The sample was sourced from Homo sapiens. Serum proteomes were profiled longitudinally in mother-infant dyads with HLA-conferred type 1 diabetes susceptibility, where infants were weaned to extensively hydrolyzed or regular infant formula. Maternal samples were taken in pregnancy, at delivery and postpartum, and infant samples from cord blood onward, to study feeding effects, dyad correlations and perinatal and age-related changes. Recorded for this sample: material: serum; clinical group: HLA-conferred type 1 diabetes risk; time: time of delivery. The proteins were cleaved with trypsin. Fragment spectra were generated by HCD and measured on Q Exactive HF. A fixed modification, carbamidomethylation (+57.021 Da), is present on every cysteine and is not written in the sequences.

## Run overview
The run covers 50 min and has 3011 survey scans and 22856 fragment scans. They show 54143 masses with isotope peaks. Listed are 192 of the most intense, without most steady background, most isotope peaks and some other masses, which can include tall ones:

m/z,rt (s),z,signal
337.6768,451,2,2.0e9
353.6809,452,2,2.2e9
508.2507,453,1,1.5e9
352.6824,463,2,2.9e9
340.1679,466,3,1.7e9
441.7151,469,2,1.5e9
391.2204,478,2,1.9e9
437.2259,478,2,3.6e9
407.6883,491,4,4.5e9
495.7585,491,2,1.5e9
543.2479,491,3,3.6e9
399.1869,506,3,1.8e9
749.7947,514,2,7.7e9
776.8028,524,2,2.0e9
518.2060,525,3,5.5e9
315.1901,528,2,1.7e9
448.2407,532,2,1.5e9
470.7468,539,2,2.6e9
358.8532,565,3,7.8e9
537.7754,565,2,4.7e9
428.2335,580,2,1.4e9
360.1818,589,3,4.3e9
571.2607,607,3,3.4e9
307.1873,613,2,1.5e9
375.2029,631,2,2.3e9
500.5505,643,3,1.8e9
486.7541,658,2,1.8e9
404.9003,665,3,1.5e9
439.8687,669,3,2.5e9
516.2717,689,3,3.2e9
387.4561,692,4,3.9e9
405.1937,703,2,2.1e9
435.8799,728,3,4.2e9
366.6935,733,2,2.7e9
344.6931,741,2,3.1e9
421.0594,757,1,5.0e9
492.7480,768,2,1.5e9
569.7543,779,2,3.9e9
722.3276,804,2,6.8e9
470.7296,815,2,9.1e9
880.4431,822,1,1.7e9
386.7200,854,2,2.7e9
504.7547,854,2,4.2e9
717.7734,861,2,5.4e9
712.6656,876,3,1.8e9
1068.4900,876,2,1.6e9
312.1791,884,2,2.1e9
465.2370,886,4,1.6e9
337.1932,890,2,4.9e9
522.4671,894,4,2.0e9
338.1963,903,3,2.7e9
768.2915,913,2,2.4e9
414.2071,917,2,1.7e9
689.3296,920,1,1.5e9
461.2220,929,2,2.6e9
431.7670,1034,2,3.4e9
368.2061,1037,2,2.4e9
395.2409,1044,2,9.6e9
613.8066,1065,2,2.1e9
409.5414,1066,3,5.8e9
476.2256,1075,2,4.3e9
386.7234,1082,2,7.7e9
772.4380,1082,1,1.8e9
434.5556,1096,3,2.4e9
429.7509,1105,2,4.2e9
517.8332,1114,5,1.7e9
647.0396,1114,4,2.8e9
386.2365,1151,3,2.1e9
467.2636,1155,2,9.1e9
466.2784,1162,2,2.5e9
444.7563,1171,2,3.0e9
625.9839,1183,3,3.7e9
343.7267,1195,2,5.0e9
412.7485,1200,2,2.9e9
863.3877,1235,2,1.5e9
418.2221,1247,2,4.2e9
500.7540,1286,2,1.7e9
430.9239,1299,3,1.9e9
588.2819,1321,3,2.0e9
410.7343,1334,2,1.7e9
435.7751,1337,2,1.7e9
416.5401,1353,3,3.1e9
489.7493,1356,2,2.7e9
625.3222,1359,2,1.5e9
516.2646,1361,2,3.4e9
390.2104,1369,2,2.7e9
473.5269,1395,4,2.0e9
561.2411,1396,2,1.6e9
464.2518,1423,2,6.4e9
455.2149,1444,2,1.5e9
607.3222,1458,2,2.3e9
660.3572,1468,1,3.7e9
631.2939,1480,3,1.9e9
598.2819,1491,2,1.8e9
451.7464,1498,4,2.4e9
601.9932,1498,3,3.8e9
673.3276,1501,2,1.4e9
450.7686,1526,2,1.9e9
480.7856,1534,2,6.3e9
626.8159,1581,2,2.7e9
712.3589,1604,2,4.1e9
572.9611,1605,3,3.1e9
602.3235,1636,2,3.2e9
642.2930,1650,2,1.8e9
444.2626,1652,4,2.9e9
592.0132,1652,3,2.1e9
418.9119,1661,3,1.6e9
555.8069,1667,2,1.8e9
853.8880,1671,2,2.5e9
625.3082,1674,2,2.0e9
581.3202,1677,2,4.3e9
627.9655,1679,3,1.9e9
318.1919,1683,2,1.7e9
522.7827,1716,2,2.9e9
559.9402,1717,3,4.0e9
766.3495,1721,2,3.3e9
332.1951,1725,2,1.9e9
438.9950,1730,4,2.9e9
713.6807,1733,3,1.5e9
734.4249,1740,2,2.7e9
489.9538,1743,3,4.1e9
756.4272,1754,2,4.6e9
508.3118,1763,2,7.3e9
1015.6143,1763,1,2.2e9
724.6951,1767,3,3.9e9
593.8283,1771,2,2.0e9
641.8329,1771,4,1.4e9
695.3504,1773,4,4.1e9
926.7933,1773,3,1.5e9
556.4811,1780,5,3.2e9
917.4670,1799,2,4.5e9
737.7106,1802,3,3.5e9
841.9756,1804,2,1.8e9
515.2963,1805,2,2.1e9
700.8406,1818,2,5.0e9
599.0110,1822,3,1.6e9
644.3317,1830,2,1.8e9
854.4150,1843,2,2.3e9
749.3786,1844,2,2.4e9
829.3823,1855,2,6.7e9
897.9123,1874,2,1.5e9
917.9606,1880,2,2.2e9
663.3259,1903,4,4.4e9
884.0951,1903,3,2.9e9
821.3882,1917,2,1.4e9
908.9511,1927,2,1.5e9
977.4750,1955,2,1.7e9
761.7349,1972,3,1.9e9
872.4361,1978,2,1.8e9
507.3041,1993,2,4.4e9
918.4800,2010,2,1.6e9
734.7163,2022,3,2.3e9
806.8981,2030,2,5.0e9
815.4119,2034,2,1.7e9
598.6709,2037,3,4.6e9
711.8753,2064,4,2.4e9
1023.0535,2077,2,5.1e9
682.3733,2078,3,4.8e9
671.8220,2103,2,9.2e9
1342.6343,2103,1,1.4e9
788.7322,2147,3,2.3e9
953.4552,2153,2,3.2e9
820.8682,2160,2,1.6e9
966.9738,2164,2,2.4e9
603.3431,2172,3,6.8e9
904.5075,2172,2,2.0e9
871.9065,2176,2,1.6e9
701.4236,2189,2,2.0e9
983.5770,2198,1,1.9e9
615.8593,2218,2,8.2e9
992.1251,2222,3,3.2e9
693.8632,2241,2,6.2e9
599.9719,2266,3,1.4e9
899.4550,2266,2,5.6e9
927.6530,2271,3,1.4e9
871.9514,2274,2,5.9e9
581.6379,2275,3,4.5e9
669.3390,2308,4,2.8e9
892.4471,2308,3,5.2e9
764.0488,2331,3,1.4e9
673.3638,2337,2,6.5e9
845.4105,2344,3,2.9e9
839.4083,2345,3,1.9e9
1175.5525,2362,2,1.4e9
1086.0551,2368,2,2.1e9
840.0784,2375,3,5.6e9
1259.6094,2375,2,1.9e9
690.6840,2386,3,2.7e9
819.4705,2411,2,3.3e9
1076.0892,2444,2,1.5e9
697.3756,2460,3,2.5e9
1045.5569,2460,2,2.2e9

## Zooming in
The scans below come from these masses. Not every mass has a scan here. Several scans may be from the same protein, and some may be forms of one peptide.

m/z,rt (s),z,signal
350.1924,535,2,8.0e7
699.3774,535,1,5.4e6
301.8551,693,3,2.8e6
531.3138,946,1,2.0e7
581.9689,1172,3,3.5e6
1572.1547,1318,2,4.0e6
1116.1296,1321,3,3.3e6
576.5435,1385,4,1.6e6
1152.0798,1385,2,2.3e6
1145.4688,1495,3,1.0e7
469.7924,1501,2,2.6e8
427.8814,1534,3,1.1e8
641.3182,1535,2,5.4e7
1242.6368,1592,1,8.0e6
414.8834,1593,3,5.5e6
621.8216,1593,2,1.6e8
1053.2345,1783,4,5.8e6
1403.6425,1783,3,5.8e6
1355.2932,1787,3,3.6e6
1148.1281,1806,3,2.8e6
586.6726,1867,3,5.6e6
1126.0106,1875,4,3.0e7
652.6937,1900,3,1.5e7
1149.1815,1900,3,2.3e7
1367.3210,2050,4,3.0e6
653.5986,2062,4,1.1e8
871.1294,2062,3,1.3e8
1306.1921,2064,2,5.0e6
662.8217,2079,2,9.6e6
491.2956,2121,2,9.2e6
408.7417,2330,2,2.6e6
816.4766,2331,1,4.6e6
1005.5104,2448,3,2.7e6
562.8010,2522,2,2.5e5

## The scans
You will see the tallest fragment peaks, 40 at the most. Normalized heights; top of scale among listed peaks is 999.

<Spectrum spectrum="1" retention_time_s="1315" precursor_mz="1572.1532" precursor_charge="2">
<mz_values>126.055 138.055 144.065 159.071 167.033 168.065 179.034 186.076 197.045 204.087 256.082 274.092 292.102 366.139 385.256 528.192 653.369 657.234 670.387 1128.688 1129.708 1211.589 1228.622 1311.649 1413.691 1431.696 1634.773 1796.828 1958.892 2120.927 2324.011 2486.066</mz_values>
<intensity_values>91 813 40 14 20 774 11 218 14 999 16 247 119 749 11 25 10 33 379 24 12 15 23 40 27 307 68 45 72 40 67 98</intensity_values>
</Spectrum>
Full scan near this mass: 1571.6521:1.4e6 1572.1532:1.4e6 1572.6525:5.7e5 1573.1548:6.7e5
Candidate: EN[Glycan:HexNAc4Hex5NeuAc1]ISDPTSPLR as its M+1 isotope [high, 90%]
Source protein: Immunoglobulin J chain (JCHAIN, P01591)
Fragment matches:
mz,ion
138.055,ox HexNAc fragment
144.065,ox HexNAc fragment
168.065,ox HexNAc-2H2O
186.076,ox HexNAc-H2O
204.087,ox HexNAc
274.092,ox NeuAc-H2O
292.102,ox NeuAc
366.139,ox HexHexNAc
385.256,y3
528.192,ox Hex2HexNAc
653.369,y6-NH3
657.234,ox HexHexNAcNeuAc
670.387,y6
1228.622,Y0
1431.696,Y1
1634.773,Y2
1796.828,Y3
1958.892,Y4
2120.927,Y5

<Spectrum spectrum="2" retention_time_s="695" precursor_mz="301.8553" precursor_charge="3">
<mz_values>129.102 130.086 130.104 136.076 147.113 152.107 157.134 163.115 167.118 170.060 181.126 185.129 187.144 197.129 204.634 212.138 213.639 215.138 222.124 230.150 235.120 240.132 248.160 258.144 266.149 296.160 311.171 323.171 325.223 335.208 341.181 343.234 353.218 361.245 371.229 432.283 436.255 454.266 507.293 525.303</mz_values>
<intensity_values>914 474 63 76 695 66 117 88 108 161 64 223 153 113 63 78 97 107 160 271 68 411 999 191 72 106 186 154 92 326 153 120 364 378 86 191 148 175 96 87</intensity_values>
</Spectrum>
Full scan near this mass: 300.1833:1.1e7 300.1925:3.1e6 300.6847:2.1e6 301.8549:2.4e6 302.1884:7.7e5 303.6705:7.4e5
Candidate: EKLTALTK [very high, 99%]
Source protein: Apolipoprotein B-100 (APOB, P04114)
Fragment matches:
mz,ion
129.102,y1-H2O
130.086,y1-NH3
130.104,y1-H2O isotope
147.113,y1
157.134,int AL-CO
181.126,y3^2+
185.129,int AL
187.144,int LT-CO
197.129,int LT-H2O
215.138,int LT
230.150,a2
240.132,b2-H2O
248.160,y2
258.144,b2
343.234,a3
353.218,b3-H2O
361.245,y3
371.229,b3
432.283,y4
454.266,b4-H2O
525.303,b5-H2O

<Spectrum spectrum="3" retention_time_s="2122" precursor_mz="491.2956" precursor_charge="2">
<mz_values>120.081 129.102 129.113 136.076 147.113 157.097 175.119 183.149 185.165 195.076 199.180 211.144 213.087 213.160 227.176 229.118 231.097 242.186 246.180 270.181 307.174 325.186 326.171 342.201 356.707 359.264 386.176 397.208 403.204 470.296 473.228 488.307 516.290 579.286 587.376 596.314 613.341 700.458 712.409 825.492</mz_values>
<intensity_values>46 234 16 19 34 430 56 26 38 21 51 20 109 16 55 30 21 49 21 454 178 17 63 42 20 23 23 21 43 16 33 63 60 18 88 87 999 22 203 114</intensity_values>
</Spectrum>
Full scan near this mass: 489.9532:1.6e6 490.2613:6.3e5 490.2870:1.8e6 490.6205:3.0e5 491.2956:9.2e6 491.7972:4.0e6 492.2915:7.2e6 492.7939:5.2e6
Candidate: [Carbamyl]-IIVPLNNR [high, 90%]
Source protein: Immunoglobulin J chain (JCHAIN, P01591)
Fragment matches:
mz,ion
129.102,a1
129.113,immonium R
157.097,b1
175.119,y1
183.149,int PL-CO
185.165,int IV-CO
211.144,int PL
213.160,int IV
242.186,a2
270.181,b2
307.174,y5^2+
325.186,int PLN
356.707,y6^2+
386.176,y3-NH3
403.204,y3
516.290,y4
596.314,y5-NH3
613.341,y5
712.409,y6
825.492,y7

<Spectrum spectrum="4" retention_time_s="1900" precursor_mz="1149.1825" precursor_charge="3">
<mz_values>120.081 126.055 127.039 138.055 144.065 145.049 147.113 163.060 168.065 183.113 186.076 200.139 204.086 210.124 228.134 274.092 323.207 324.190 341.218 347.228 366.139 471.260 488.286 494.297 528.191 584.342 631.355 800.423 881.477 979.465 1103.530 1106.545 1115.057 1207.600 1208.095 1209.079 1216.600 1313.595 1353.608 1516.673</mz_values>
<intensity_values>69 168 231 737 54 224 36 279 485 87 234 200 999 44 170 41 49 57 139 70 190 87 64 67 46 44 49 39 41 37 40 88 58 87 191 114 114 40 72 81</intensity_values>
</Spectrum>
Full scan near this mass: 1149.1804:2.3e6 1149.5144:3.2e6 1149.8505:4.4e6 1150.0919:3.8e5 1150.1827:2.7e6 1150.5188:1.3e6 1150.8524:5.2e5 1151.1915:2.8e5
Candidate: QVLFLDTVYGNCSTHFTVK, glycosylated (about 1216 Da of glycan, composition uncertain) [high, 90%]
Source protein: Apolipoprotein B-100 (APOB, P04114)
Fragment matches:
mz,ion
120.081,immonium F
138.055,ox HexNAc fragment
144.065,ox HexNAc fragment
147.113,y1
168.065,ox HexNAc-2H2O
186.076,ox HexNAc-H2O
200.139,a2
204.086,ox HexNAc
210.124,b2-H2O
228.134,b2
323.207,b3-H2O
324.190,b3-NH3
341.218,b3
347.228,y3
366.139,ox HexHexNAc
471.260,b4-NH3
488.286,b4
494.297,y4
528.191,ox Hex2HexNAc
584.342,b5-NH3
631.355,y5
800.423,b7-NH3
979.465,y8
1115.057,Y0^2+
1216.600,Y1^2+
1313.595,y11

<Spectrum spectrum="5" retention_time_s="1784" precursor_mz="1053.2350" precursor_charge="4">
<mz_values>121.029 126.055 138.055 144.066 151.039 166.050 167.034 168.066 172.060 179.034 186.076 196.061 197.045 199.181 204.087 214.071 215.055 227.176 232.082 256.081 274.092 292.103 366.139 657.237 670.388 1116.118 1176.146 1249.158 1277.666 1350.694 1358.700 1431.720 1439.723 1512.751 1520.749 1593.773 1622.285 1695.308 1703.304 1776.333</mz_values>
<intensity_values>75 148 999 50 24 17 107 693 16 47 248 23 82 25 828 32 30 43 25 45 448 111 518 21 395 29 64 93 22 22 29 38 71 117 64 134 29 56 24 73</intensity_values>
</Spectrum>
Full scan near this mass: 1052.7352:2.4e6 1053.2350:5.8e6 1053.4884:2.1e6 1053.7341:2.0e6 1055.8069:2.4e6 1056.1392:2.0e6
Candidate: no peptide assigned

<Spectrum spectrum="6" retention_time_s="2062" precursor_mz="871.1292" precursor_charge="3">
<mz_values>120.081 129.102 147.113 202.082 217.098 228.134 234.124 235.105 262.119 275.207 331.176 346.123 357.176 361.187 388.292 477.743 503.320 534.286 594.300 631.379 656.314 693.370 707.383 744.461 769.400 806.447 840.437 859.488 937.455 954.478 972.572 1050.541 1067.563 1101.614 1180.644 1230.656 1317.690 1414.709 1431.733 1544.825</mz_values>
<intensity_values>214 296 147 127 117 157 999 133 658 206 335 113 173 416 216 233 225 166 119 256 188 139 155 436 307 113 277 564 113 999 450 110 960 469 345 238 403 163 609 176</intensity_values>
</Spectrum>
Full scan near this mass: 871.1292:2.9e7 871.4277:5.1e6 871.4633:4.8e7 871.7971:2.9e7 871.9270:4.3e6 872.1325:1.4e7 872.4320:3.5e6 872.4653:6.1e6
Candidate: NFVASHIANILNSEELDIQDLKK [very high, 99%]
Source protein: Apolipoprotein B-100 (APOB, P04114)
Fragment matches:
mz,ion
120.081,immonium F
129.102,y1-H2O
147.113,y1
202.082,int NS
228.134,int NI
234.124,a2
262.119,b2
275.207,y2
346.123,int SEE
357.176,int DIQ
361.187,b3
388.292,y3
477.743,b9^2+
503.320,y4
534.286,b10^2+
631.379,y5
656.314,b6
744.461,y6
769.400,b7
840.437,b8
859.488,y7
937.455,b9-NH3
954.478,b9
972.572,y8
1050.541,b10-NH3
1067.563,b10
1101.614,y9
1180.644,b11
1230.656,y10
1317.690,y11
1414.709,y12-NH3
1431.733,y12
1544.825,y13

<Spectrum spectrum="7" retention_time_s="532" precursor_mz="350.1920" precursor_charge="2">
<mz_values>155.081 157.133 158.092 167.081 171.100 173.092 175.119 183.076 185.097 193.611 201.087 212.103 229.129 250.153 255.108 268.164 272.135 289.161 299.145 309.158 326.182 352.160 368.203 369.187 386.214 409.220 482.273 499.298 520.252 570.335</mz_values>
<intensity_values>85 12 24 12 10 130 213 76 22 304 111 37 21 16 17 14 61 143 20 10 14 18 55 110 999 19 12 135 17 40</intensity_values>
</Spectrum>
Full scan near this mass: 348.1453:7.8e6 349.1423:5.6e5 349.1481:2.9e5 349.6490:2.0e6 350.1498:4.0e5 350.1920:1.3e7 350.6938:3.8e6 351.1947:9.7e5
Candidate: EALPGGR [very high, 99%]
Source protein: Nuclear receptor subfamily 0 group B member 1 (NR0B1, P51843)
Fragment matches:
mz,ion
155.081,int PG
158.092,y1-NH3
173.092,a2
175.119,y1
183.076,b2-H2O
185.097,y4-NH3^2+
193.611,y4^2+
201.087,b2
212.103,int PGG
250.153,y5^2+
268.164,int LPG
272.135,y3-NH3
289.161,y3
368.203,y4-H2O
369.187,y4-NH3
386.214,y4
482.273,y5-NH3
499.298,y5
570.335,y6

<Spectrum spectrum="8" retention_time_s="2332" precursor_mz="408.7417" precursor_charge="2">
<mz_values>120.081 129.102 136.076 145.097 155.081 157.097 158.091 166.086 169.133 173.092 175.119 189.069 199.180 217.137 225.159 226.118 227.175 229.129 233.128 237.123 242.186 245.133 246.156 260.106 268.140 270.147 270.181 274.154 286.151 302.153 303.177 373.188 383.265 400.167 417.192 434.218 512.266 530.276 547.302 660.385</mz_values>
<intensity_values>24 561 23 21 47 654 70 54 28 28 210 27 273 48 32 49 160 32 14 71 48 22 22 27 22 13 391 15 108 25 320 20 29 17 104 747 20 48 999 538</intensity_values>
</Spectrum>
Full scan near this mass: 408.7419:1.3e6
Candidate: [Carbamyl]-LLLMGAR [high, 90%]
Source protein: Apolipoprotein B-100 (APOB, P04114)
Fragment matches:
mz,ion
129.102,a1
157.097,b1
158.091,y1-NH3
175.119,y1
189.069,int MG
199.180,int LL-CO
217.137,int LM-CO
227.175,int LL
229.129,y2-NH3
242.186,a2
245.133,int LM
246.156,y2
260.106,int MGA
270.181,b2
274.154,y5^2+
286.151,y3-NH3
302.153,int LMG
303.177,y3
373.188,int LMGA
383.265,b3
417.192,y4-NH3
434.218,y4
530.276,y5-NH3
547.302,y5
660.385,y6

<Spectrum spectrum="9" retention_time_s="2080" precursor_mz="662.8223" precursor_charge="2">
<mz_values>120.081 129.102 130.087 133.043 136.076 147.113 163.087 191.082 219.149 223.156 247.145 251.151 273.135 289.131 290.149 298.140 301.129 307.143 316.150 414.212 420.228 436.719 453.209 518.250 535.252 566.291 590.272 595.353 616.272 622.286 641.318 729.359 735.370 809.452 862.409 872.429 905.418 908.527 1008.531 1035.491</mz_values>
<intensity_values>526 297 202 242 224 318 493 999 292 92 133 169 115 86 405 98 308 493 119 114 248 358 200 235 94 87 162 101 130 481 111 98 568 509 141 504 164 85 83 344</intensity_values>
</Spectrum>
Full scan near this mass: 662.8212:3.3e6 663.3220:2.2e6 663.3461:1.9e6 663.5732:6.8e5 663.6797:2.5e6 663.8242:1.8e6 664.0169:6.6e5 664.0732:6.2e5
Candidate: [Carbamyl]-FVYHLSDLCK [high, 90%]
Source protein: Immunoglobulin J chain (JCHAIN, P01591)
Fragment matches:
mz,ion
120.081,immonium F
129.102,y1-H2O
130.087,y1-NH3
133.043,immonium C(cam)
136.076,immonium Y
147.113,y1
163.087,a1
191.082,b1
223.156,int HL-CO
251.151,int HL
273.135,int YH-CO
289.131,y2-H2O
290.149,b2
298.140,int LSD-H2O
301.129,int YH
307.143,y2
316.150,int LSD
414.212,int YHL
420.228,y3
436.719,y7^2+
453.209,b3
518.250,y8^2+
535.252,y4
590.272,b4
622.286,y5
735.370,y6
872.429,y7
905.418,b7
1035.491,y8

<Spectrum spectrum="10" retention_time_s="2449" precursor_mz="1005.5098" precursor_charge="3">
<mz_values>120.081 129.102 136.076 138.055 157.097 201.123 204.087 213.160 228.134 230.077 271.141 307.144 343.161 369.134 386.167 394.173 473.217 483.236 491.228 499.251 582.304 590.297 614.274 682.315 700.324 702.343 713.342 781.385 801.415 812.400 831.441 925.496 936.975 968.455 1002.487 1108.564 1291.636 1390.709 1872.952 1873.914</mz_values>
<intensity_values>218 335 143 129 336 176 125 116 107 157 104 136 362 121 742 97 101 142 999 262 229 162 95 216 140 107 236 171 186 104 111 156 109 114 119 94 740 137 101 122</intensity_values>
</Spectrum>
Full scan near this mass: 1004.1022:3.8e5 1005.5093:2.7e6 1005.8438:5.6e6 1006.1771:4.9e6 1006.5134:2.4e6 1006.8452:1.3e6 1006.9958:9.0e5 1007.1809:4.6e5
Candidate: [Carbamyl]-LNDLNSVLVMPTFHVPFTDLQVPSCK [high, 90%]
Source protein: Apolipoprotein B-100 (APOB, P04114)
Fragment matches:
mz,ion
120.081,immonium F
129.102,a1
157.097,b1
213.160,int VL
228.134,int LN
230.077,int ND
271.141,b2
307.144,y2
343.161,int NDL
386.167,b3
394.173,y3
473.217,y4-H2O
483.236,int PTFH
491.228,y4
499.251,b4
582.304,int PTFHV
590.297,y5
682.315,b6-H2O
700.324,b6
702.343,int PFTDLQ
781.385,b7-H2O
831.441,y7
936.975,y16^2+
1002.487,y17^2+
1108.564,y19^2+
1291.636,y11
1390.709,y12
1872.952,y16

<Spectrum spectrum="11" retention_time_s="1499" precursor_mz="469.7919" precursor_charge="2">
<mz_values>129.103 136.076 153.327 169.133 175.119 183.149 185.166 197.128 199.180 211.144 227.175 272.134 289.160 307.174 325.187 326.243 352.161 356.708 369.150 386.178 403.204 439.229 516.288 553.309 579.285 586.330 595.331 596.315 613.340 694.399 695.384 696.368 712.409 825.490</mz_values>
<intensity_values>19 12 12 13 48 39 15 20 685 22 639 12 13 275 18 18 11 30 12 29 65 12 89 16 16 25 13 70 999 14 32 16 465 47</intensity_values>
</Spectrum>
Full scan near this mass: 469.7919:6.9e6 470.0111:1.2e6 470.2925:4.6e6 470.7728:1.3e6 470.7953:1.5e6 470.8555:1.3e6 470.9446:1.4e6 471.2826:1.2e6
Against scan 3, this peptide measures about 43.01 Da lighter. Shared peaks include scan 3's y1, y3, y4, y5, y5^2+, y6, y6^2+ and y7. Shifted by that mass: that scan's b2 to 227.175.
Candidate: IIVPLNNR [very high, 99%]
Source protein: Immunoglobulin J chain (JCHAIN, P01591)
Fragment matches:
mz,ion
169.133,int VP-CO
175.119,y1
183.149,int PL-CO
197.128,int VP
199.180,a2
211.144,int PL
227.175,b2
272.134,y2-NH3
289.160,y2
307.174,y5^2+
325.187,int PLN
326.243,b3
356.708,y6^2+
386.178,y3-NH3
403.204,y3
439.229,int PLNN
516.288,y4
596.315,y5-NH3
613.340,y5
695.384,y6-NH3
712.409,y6
825.490,y7

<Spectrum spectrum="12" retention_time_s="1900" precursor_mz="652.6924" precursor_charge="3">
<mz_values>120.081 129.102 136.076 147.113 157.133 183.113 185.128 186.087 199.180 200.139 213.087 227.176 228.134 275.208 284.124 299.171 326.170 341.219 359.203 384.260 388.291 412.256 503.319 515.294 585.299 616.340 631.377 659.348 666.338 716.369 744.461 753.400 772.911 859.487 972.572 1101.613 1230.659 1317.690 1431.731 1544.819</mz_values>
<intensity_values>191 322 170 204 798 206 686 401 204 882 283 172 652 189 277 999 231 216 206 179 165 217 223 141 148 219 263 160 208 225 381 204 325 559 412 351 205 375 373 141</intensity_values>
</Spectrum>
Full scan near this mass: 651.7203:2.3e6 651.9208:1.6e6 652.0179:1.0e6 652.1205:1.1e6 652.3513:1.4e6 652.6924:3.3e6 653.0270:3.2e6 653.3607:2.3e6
Compared with scan 6, the neutral mass is about 655.31 Da lighter. Recurring here: scan 6's y6, y7, y8, y9, y10, y11, y12 and y13. Shifted by that mass: scan 6's b8 to 185.128 (b2 here), b9 to 299.171 (b3 here), b10 to 412.256 (b4 here).
Candidate: IANILNSEELDIQDLKK [very high, 99%]
Source protein: Apolipoprotein B-100 (APOB, P04114)
Fragment matches:
mz,ion
129.102,y1-H2O
147.113,y1
157.133,a2
185.128,b2
186.087,int AN
199.180,int IL-CO
200.139,int NI-CO
227.176,int IL
228.134,int NI
275.208,y2
299.171,b3
341.219,int NIL
384.260,a4
388.291,y3
412.256,b4
503.319,y4
631.377,y5
659.348,y11^2+
716.369,y12^2+
744.461,y6
772.911,y13^2+
859.487,y7
972.572,y8
1101.613,y9
1230.659,y10
1317.690,y11
1431.731,y12
1544.819,y13

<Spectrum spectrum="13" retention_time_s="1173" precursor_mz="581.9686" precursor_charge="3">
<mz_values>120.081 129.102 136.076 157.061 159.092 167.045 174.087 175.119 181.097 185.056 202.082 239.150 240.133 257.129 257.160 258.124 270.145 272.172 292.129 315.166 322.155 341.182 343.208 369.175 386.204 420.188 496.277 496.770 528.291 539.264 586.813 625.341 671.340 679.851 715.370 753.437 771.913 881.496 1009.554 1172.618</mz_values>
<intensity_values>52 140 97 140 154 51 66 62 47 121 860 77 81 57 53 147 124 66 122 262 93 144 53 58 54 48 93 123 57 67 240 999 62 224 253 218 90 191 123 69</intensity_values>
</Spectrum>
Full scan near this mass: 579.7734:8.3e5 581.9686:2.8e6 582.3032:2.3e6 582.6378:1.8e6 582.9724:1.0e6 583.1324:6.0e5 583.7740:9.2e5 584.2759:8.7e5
Candidate: SNLAWYQQKPGQAPR [very high, 99%]
Source protein: Immunoglobulin kappa variable 3D-15 (IGKV3D-15, A0A087WSY6) (or a close relative)
Fragment matches:
mz,ion
136.076,immonium Y
159.092,immonium W
174.087,a2
175.119,y1
185.056,b2-NH3
202.082,b2
257.160,int QK
258.124,int AW
272.172,y2
292.129,int YQ
315.166,b3
343.208,y3
369.175,b4-NH3
386.204,b4
420.188,int YQQ
496.770,y9-NH3^2+
528.291,y5
586.813,y10^2+
625.341,y6
671.340,y11-NH3^2+
679.851,y11^2+
715.370,y12^2+
753.437,y7
771.913,y13^2+
881.496,y8
1009.554,y9
1172.618,y10

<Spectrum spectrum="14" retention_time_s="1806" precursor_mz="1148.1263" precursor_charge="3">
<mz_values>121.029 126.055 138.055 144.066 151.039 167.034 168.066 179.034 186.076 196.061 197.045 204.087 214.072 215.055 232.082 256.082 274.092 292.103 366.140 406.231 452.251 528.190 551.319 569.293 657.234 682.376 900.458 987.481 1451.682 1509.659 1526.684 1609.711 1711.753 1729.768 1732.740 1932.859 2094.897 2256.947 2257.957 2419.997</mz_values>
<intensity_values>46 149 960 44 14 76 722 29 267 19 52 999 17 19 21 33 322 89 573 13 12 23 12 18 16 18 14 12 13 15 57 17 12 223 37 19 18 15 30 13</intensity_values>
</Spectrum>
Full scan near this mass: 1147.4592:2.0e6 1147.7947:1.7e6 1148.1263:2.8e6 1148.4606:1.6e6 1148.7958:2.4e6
Candidate: YDFN[Glycan:HexNAc4Hex5NeuAc1]SSMLYSTAK as its M+2 isotope [high, 90%]
Source protein: Apolipoprotein B-100 (APOB, P04114)
Fragment matches:
mz,ion
138.055,ox HexNAc fragment
144.066,ox HexNAc fragment
168.066,ox HexNAc-2H2O
186.076,ox HexNAc-H2O
204.087,ox HexNAc
274.092,ox NeuAc-H2O
292.103,ox NeuAc
366.140,ox HexHexNAc
406.231,y4
528.190,ox Hex2HexNAc
569.293,y5
657.234,ox HexHexNAcNeuAc
682.376,y6
900.458,y8
987.481,y9
1526.684,Y0
1729.768,Y1
1932.859,Y2
2094.897,Y3
2256.947,Y4
2257.957,Y4 isotope

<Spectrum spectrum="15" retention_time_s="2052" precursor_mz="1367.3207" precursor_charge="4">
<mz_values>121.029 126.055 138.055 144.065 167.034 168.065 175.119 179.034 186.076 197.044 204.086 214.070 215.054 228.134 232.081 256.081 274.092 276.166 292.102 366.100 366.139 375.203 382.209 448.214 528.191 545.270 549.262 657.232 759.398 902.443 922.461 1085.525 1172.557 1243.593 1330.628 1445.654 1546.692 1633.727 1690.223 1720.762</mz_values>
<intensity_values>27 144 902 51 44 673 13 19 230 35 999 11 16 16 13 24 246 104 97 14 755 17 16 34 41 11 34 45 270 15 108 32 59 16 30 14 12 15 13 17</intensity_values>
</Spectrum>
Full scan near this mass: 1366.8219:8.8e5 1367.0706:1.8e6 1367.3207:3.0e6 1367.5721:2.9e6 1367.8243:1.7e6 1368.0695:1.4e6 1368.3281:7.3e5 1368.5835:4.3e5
Candidate: no reliable match

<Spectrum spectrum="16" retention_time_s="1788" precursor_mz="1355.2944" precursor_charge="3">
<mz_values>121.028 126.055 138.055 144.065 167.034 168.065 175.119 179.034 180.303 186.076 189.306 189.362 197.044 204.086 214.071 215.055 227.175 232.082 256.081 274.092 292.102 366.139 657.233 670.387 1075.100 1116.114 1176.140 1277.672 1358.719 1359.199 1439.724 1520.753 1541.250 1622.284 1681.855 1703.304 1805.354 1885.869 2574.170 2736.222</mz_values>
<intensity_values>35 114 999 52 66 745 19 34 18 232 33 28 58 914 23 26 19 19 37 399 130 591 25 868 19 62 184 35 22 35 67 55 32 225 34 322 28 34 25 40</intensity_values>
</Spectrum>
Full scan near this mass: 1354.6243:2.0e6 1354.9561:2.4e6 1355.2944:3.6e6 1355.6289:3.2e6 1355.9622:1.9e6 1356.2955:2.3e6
Candidate: unknown

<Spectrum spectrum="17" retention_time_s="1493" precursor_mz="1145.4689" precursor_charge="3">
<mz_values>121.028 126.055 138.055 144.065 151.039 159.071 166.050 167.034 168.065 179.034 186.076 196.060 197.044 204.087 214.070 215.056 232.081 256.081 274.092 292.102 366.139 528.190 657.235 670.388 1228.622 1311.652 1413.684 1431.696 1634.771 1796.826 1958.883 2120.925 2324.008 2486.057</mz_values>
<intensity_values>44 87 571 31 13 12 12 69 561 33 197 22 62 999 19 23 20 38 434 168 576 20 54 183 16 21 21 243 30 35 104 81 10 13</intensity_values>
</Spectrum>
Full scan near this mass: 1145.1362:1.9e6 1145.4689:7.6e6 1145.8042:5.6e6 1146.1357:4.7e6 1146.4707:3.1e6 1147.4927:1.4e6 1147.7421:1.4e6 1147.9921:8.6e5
Candidate: none found

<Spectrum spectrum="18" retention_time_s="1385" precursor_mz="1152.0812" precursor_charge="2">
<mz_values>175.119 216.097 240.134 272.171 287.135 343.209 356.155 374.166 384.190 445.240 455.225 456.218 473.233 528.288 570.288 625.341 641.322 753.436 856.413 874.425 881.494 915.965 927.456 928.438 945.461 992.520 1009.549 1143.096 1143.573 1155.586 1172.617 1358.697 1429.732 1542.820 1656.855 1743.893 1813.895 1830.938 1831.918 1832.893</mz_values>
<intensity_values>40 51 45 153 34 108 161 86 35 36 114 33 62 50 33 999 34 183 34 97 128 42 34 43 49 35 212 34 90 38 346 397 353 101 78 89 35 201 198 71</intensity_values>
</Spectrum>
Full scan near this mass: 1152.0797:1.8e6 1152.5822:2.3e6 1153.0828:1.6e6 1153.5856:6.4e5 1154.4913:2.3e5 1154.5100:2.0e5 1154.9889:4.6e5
Compared with scan 13, the neutral mass is about 559.26 Da heavier. Recurring here: scan 13's y2, y3, y5, y6, y7, y8, y9 and y10. Shifted by that mass: that scan's b3 to 874.425 (b9 here), b4 to 945.461 (b10 here).
Candidate: ASQSVSSNLAWYQQKPGQAPR [very high, 99%]
Source protein: Immunoglobulin kappa variable 3D-15 (IGKV3D-15, A0A087WSY6) (or a close relative)
Fragment matches:
mz,ion
175.119,y1
216.097,int SQ
272.171,y2
287.135,b3
343.209,y3
356.155,b4-H2O
374.166,b4
445.240,a5
455.225,b5-H2O
473.233,b5
528.288,y5
625.341,y6
753.436,y7
856.413,b9-H2O
874.425,b9
881.494,y8
915.965,y16^2+
927.456,b10-H2O
928.438,b10-NH3
945.461,b10
992.520,y9-NH3
1009.549,y9
1143.573,p-NH3^2+
1155.586,y10-NH3
1172.617,y10
1358.697,y11
1429.732,y12
1542.820,y13
1656.855,y14
1743.893,y15
1813.895,y16-NH3
1830.938,y16
1832.893,b17

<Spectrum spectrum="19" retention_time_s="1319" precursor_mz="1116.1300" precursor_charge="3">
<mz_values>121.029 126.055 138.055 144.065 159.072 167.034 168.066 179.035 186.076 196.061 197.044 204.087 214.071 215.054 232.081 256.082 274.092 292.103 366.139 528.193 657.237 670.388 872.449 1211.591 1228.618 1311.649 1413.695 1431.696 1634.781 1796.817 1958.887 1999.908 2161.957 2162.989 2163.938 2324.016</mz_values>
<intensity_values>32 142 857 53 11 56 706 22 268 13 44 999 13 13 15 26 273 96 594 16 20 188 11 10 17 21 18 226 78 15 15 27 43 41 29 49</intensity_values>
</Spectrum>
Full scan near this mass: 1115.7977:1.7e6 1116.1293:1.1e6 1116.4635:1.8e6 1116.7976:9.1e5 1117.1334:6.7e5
Candidate: EN[Glycan:HexNAc5Hex5NeuAc1]ISDPTSPLR as its M+1 isotope [high, 90%]
Source protein: Immunoglobulin J chain (JCHAIN, P01591)
Fragment matches:
mz,ion
138.055,ox HexNAc fragment
144.065,ox HexNAc fragment
168.066,ox HexNAc-2H2O
186.076,ox HexNAc-H2O
204.087,ox HexNAc
274.092,ox NeuAc-H2O
292.103,ox NeuAc
366.139,ox HexHexNAc
528.193,ox Hex2HexNAc
657.237,ox HexHexNAcNeuAc
670.388,y6
872.449,y8
1228.618,Y0
1431.696,Y1
1634.781,Y2
1796.817,Y3
1958.887,Y4

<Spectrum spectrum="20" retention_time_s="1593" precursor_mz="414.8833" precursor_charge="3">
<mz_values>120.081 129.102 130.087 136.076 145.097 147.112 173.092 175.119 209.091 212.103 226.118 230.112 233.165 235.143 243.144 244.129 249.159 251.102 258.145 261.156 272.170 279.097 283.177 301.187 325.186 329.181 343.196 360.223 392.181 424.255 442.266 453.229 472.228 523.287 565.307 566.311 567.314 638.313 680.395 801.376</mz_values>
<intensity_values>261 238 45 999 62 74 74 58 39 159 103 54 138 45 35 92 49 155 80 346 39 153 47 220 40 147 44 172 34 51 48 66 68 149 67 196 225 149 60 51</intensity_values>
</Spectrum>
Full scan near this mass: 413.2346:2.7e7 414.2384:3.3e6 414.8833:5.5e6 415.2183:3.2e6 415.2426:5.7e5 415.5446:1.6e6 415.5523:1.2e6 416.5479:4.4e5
Candidate: ATGVLYDYVNK [very high, 99%]
Source protein: Apolipoprotein B-100 (APOB, P04114)
Fragment matches:
mz,ion
129.102,y1-H2O
130.087,y1-NH3
136.076,immonium Y
145.097,a2
147.112,y1
173.092,b2
212.103,b3-H2O
230.112,b3
243.144,y2-H2O
244.129,y2-NH3
251.102,int YD-CO
258.145,int TGV
261.156,y2
279.097,int YD
301.187,a4
329.181,b4
343.196,y3-NH3
360.223,y3
392.181,int LYD
424.255,b5-H2O
442.266,b5
523.287,y4
638.313,y5
801.376,y6

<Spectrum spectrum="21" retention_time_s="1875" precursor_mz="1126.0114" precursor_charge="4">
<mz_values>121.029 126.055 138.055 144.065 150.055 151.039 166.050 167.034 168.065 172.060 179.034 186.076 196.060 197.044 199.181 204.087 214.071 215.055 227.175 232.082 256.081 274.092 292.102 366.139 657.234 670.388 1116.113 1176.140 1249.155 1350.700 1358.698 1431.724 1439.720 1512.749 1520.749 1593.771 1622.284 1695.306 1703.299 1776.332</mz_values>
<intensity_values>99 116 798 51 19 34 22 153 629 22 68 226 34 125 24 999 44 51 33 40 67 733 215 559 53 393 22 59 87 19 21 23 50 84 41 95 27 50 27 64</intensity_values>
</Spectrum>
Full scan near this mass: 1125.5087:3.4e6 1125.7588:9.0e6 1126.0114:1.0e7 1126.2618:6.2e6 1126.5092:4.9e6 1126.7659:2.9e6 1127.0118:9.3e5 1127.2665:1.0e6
Candidate: unidentified

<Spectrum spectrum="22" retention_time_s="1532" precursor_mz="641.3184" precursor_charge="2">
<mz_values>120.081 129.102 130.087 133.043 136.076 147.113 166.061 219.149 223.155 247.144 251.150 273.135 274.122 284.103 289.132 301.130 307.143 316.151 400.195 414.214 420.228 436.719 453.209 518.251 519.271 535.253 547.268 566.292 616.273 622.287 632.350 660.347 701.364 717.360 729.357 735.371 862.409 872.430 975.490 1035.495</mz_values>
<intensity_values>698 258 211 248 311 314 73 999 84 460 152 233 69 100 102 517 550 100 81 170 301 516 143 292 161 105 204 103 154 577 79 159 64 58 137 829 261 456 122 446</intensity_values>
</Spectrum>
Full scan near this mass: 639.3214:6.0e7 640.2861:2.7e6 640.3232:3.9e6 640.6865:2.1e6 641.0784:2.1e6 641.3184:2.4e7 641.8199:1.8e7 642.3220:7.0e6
Compared with scan 9, the neutral mass is about 43.01 Da lighter. Recurring here: that scan's y3, y4, y5, y6, y7, y7^2+, y8 and y8^2+. Moved by the same mass: scan 9's b2 to 247.144, b4 to 547.268, b7 to 862.409.
Candidate: FVYHLSDLCK [very high, 99%]
Source protein: Immunoglobulin J chain (JCHAIN, P01591)
Fragment matches:
mz,ion
120.081,immonium F
129.102,y1-H2O
130.087,y1-NH3
133.043,immonium C(cam)
136.076,immonium Y
147.113,y1
219.149,a2
223.155,int HL-CO
247.144,b2
251.150,int HL
273.135,int YH-CO
274.122,int LC
289.132,y2-H2O
301.130,int YH
307.143,y2
316.151,int LSD
400.195,int VYH
414.214,int YHL
420.228,y3
436.719,y7^2+
453.209,int HLSD
518.251,y8^2+
519.271,a4
535.253,y4
547.268,b4
622.287,y5
660.347,b5
717.360,y6-H2O
735.371,y6
862.409,b7
872.430,y7
975.490,b8
1035.495,y8

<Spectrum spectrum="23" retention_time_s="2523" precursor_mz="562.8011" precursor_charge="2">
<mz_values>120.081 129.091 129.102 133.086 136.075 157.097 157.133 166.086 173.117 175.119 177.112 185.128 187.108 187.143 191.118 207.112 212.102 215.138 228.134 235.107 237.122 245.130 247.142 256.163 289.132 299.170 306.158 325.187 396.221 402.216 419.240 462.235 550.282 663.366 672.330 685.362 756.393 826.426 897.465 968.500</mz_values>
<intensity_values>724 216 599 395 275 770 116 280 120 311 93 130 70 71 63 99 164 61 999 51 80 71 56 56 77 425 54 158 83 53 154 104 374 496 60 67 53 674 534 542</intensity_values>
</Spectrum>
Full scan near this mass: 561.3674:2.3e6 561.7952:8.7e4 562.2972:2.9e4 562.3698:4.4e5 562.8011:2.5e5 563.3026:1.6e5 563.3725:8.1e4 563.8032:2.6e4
Candidate: [Carbamyl]-LAAYLMLMR [high, 90%]
Source protein: Apolipoprotein B-100 (APOB, P04114)
Fragment matches:
mz,ion
129.102,a1
136.075,immonium Y
157.097,b1
175.119,y1
207.112,int AY-CO
228.134,b2
235.107,int AY
245.130,int LM
289.132,y2-NH3
299.170,b3
306.158,y2
402.216,y3-NH3
419.240,y3
462.235,b4
550.282,y4
663.366,y5
826.426,y6
897.465,y7
968.500,y8

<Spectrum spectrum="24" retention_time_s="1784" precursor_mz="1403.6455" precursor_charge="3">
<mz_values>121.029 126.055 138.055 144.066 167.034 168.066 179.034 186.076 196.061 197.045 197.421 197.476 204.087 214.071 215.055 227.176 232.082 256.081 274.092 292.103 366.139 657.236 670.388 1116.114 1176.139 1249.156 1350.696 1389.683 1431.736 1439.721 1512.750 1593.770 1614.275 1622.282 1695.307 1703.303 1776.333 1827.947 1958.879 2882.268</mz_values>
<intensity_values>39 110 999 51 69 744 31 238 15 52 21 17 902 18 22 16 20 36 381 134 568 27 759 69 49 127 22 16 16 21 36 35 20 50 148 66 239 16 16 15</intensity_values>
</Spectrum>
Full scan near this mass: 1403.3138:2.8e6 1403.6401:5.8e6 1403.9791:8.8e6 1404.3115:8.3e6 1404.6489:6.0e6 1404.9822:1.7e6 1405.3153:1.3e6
Candidate: no reliable match

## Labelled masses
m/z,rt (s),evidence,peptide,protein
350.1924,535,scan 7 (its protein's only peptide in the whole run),EALPGGR,NR0B1 (rests on one peptide)
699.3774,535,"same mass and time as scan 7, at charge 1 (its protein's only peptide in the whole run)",EALPGGR,NR0B1 (rests on one peptide)
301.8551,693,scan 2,EKLTALTK,APOB
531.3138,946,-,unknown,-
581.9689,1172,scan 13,SNLAWYQQKPGQAPR,IGKV3D-15 (or a close relative)
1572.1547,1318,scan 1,EN[Glycan:HexNAc4Hex5NeuAc1]ISDPTSPLR as its M+1 isotope,JCHAIN
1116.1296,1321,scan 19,EN[Glycan:HexNAc5Hex5NeuAc1]ISDPTSPLR as its M+1 isotope,JCHAIN
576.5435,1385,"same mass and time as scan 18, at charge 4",ASQSVSSNLAWYQQKPGQAPR,IGKV3D-15 (or a close relative)
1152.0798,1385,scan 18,ASQSVSSNLAWYQQKPGQAPR,IGKV3D-15 (or a close relative)
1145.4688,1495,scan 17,unknown,-
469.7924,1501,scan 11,IIVPLNNR,JCHAIN
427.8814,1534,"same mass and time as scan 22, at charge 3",FVYHLSDLCK,JCHAIN
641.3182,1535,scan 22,FVYHLSDLCK,JCHAIN
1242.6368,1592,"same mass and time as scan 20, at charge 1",ATGVLYDYVNK,APOB
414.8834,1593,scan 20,ATGVLYDYVNK,APOB
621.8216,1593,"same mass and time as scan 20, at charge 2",ATGVLYDYVNK,APOB
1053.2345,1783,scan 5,unknown,-
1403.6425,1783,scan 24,unknown,-
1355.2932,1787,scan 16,unknown,-
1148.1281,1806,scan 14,YDFN[Glycan:HexNAc4Hex5NeuAc1]SSMLYSTAK as its M+2 isotope,APOB
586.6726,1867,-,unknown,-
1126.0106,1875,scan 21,unknown,-
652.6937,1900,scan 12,IANILNSEELDIQDLKK,APOB
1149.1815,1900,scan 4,"QVLFLDTVYGNCSTHFTVK, glycosylated (about 1216 Da of glycan, composition uncertain)",APOB
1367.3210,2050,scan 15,unknown,-
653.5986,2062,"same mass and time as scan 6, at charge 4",NFVASHIANILNSEELDIQDLKK,APOB
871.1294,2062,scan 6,NFVASHIANILNSEELDIQDLKK,APOB
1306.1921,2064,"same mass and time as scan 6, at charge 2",NFVASHIANILNSEELDIQDLKK,APOB
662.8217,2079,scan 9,[Carbamyl]-FVYHLSDLCK,JCHAIN
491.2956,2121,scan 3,[Carbamyl]-IIVPLNNR,JCHAIN
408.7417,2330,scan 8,[Carbamyl]-LLLMGAR,APOB
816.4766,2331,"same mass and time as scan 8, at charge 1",[Carbamyl]-LLLMGAR,APOB
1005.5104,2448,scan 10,[Carbamyl]-LNDLNSVLVMPTFHVPFTDLQVPSCK,APOB
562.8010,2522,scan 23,[Carbamyl]-LAAYLMLMR,APOB

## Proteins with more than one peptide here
- Scans 1, 3, 9, 11, 19 and 22: 3 peptides of Immunoglobulin J chain (JCHAIN, P01591). These scans cover residues 62-80 and 83-92 of its 159 residues.
- Scans 2, 4, 6, 8, 10, 12, 14, 20 and 23: 9 peptides of Apolipoprotein B-100 (APOB, P04114). These scans cover residues 175-193, 559-567, 591-613, 798-804, 2140-2147, 3462-3474, 3737-3762 and 4077-4087 of its 4563 residues.
- Scans 13 and 18: 2 peptides of Immunoglobulin kappa variable 3D-15 (IGKV3D-15, A0A087WSY6). These scans cover residues 45-65 of its 115 residues. Each could also come from a close relative.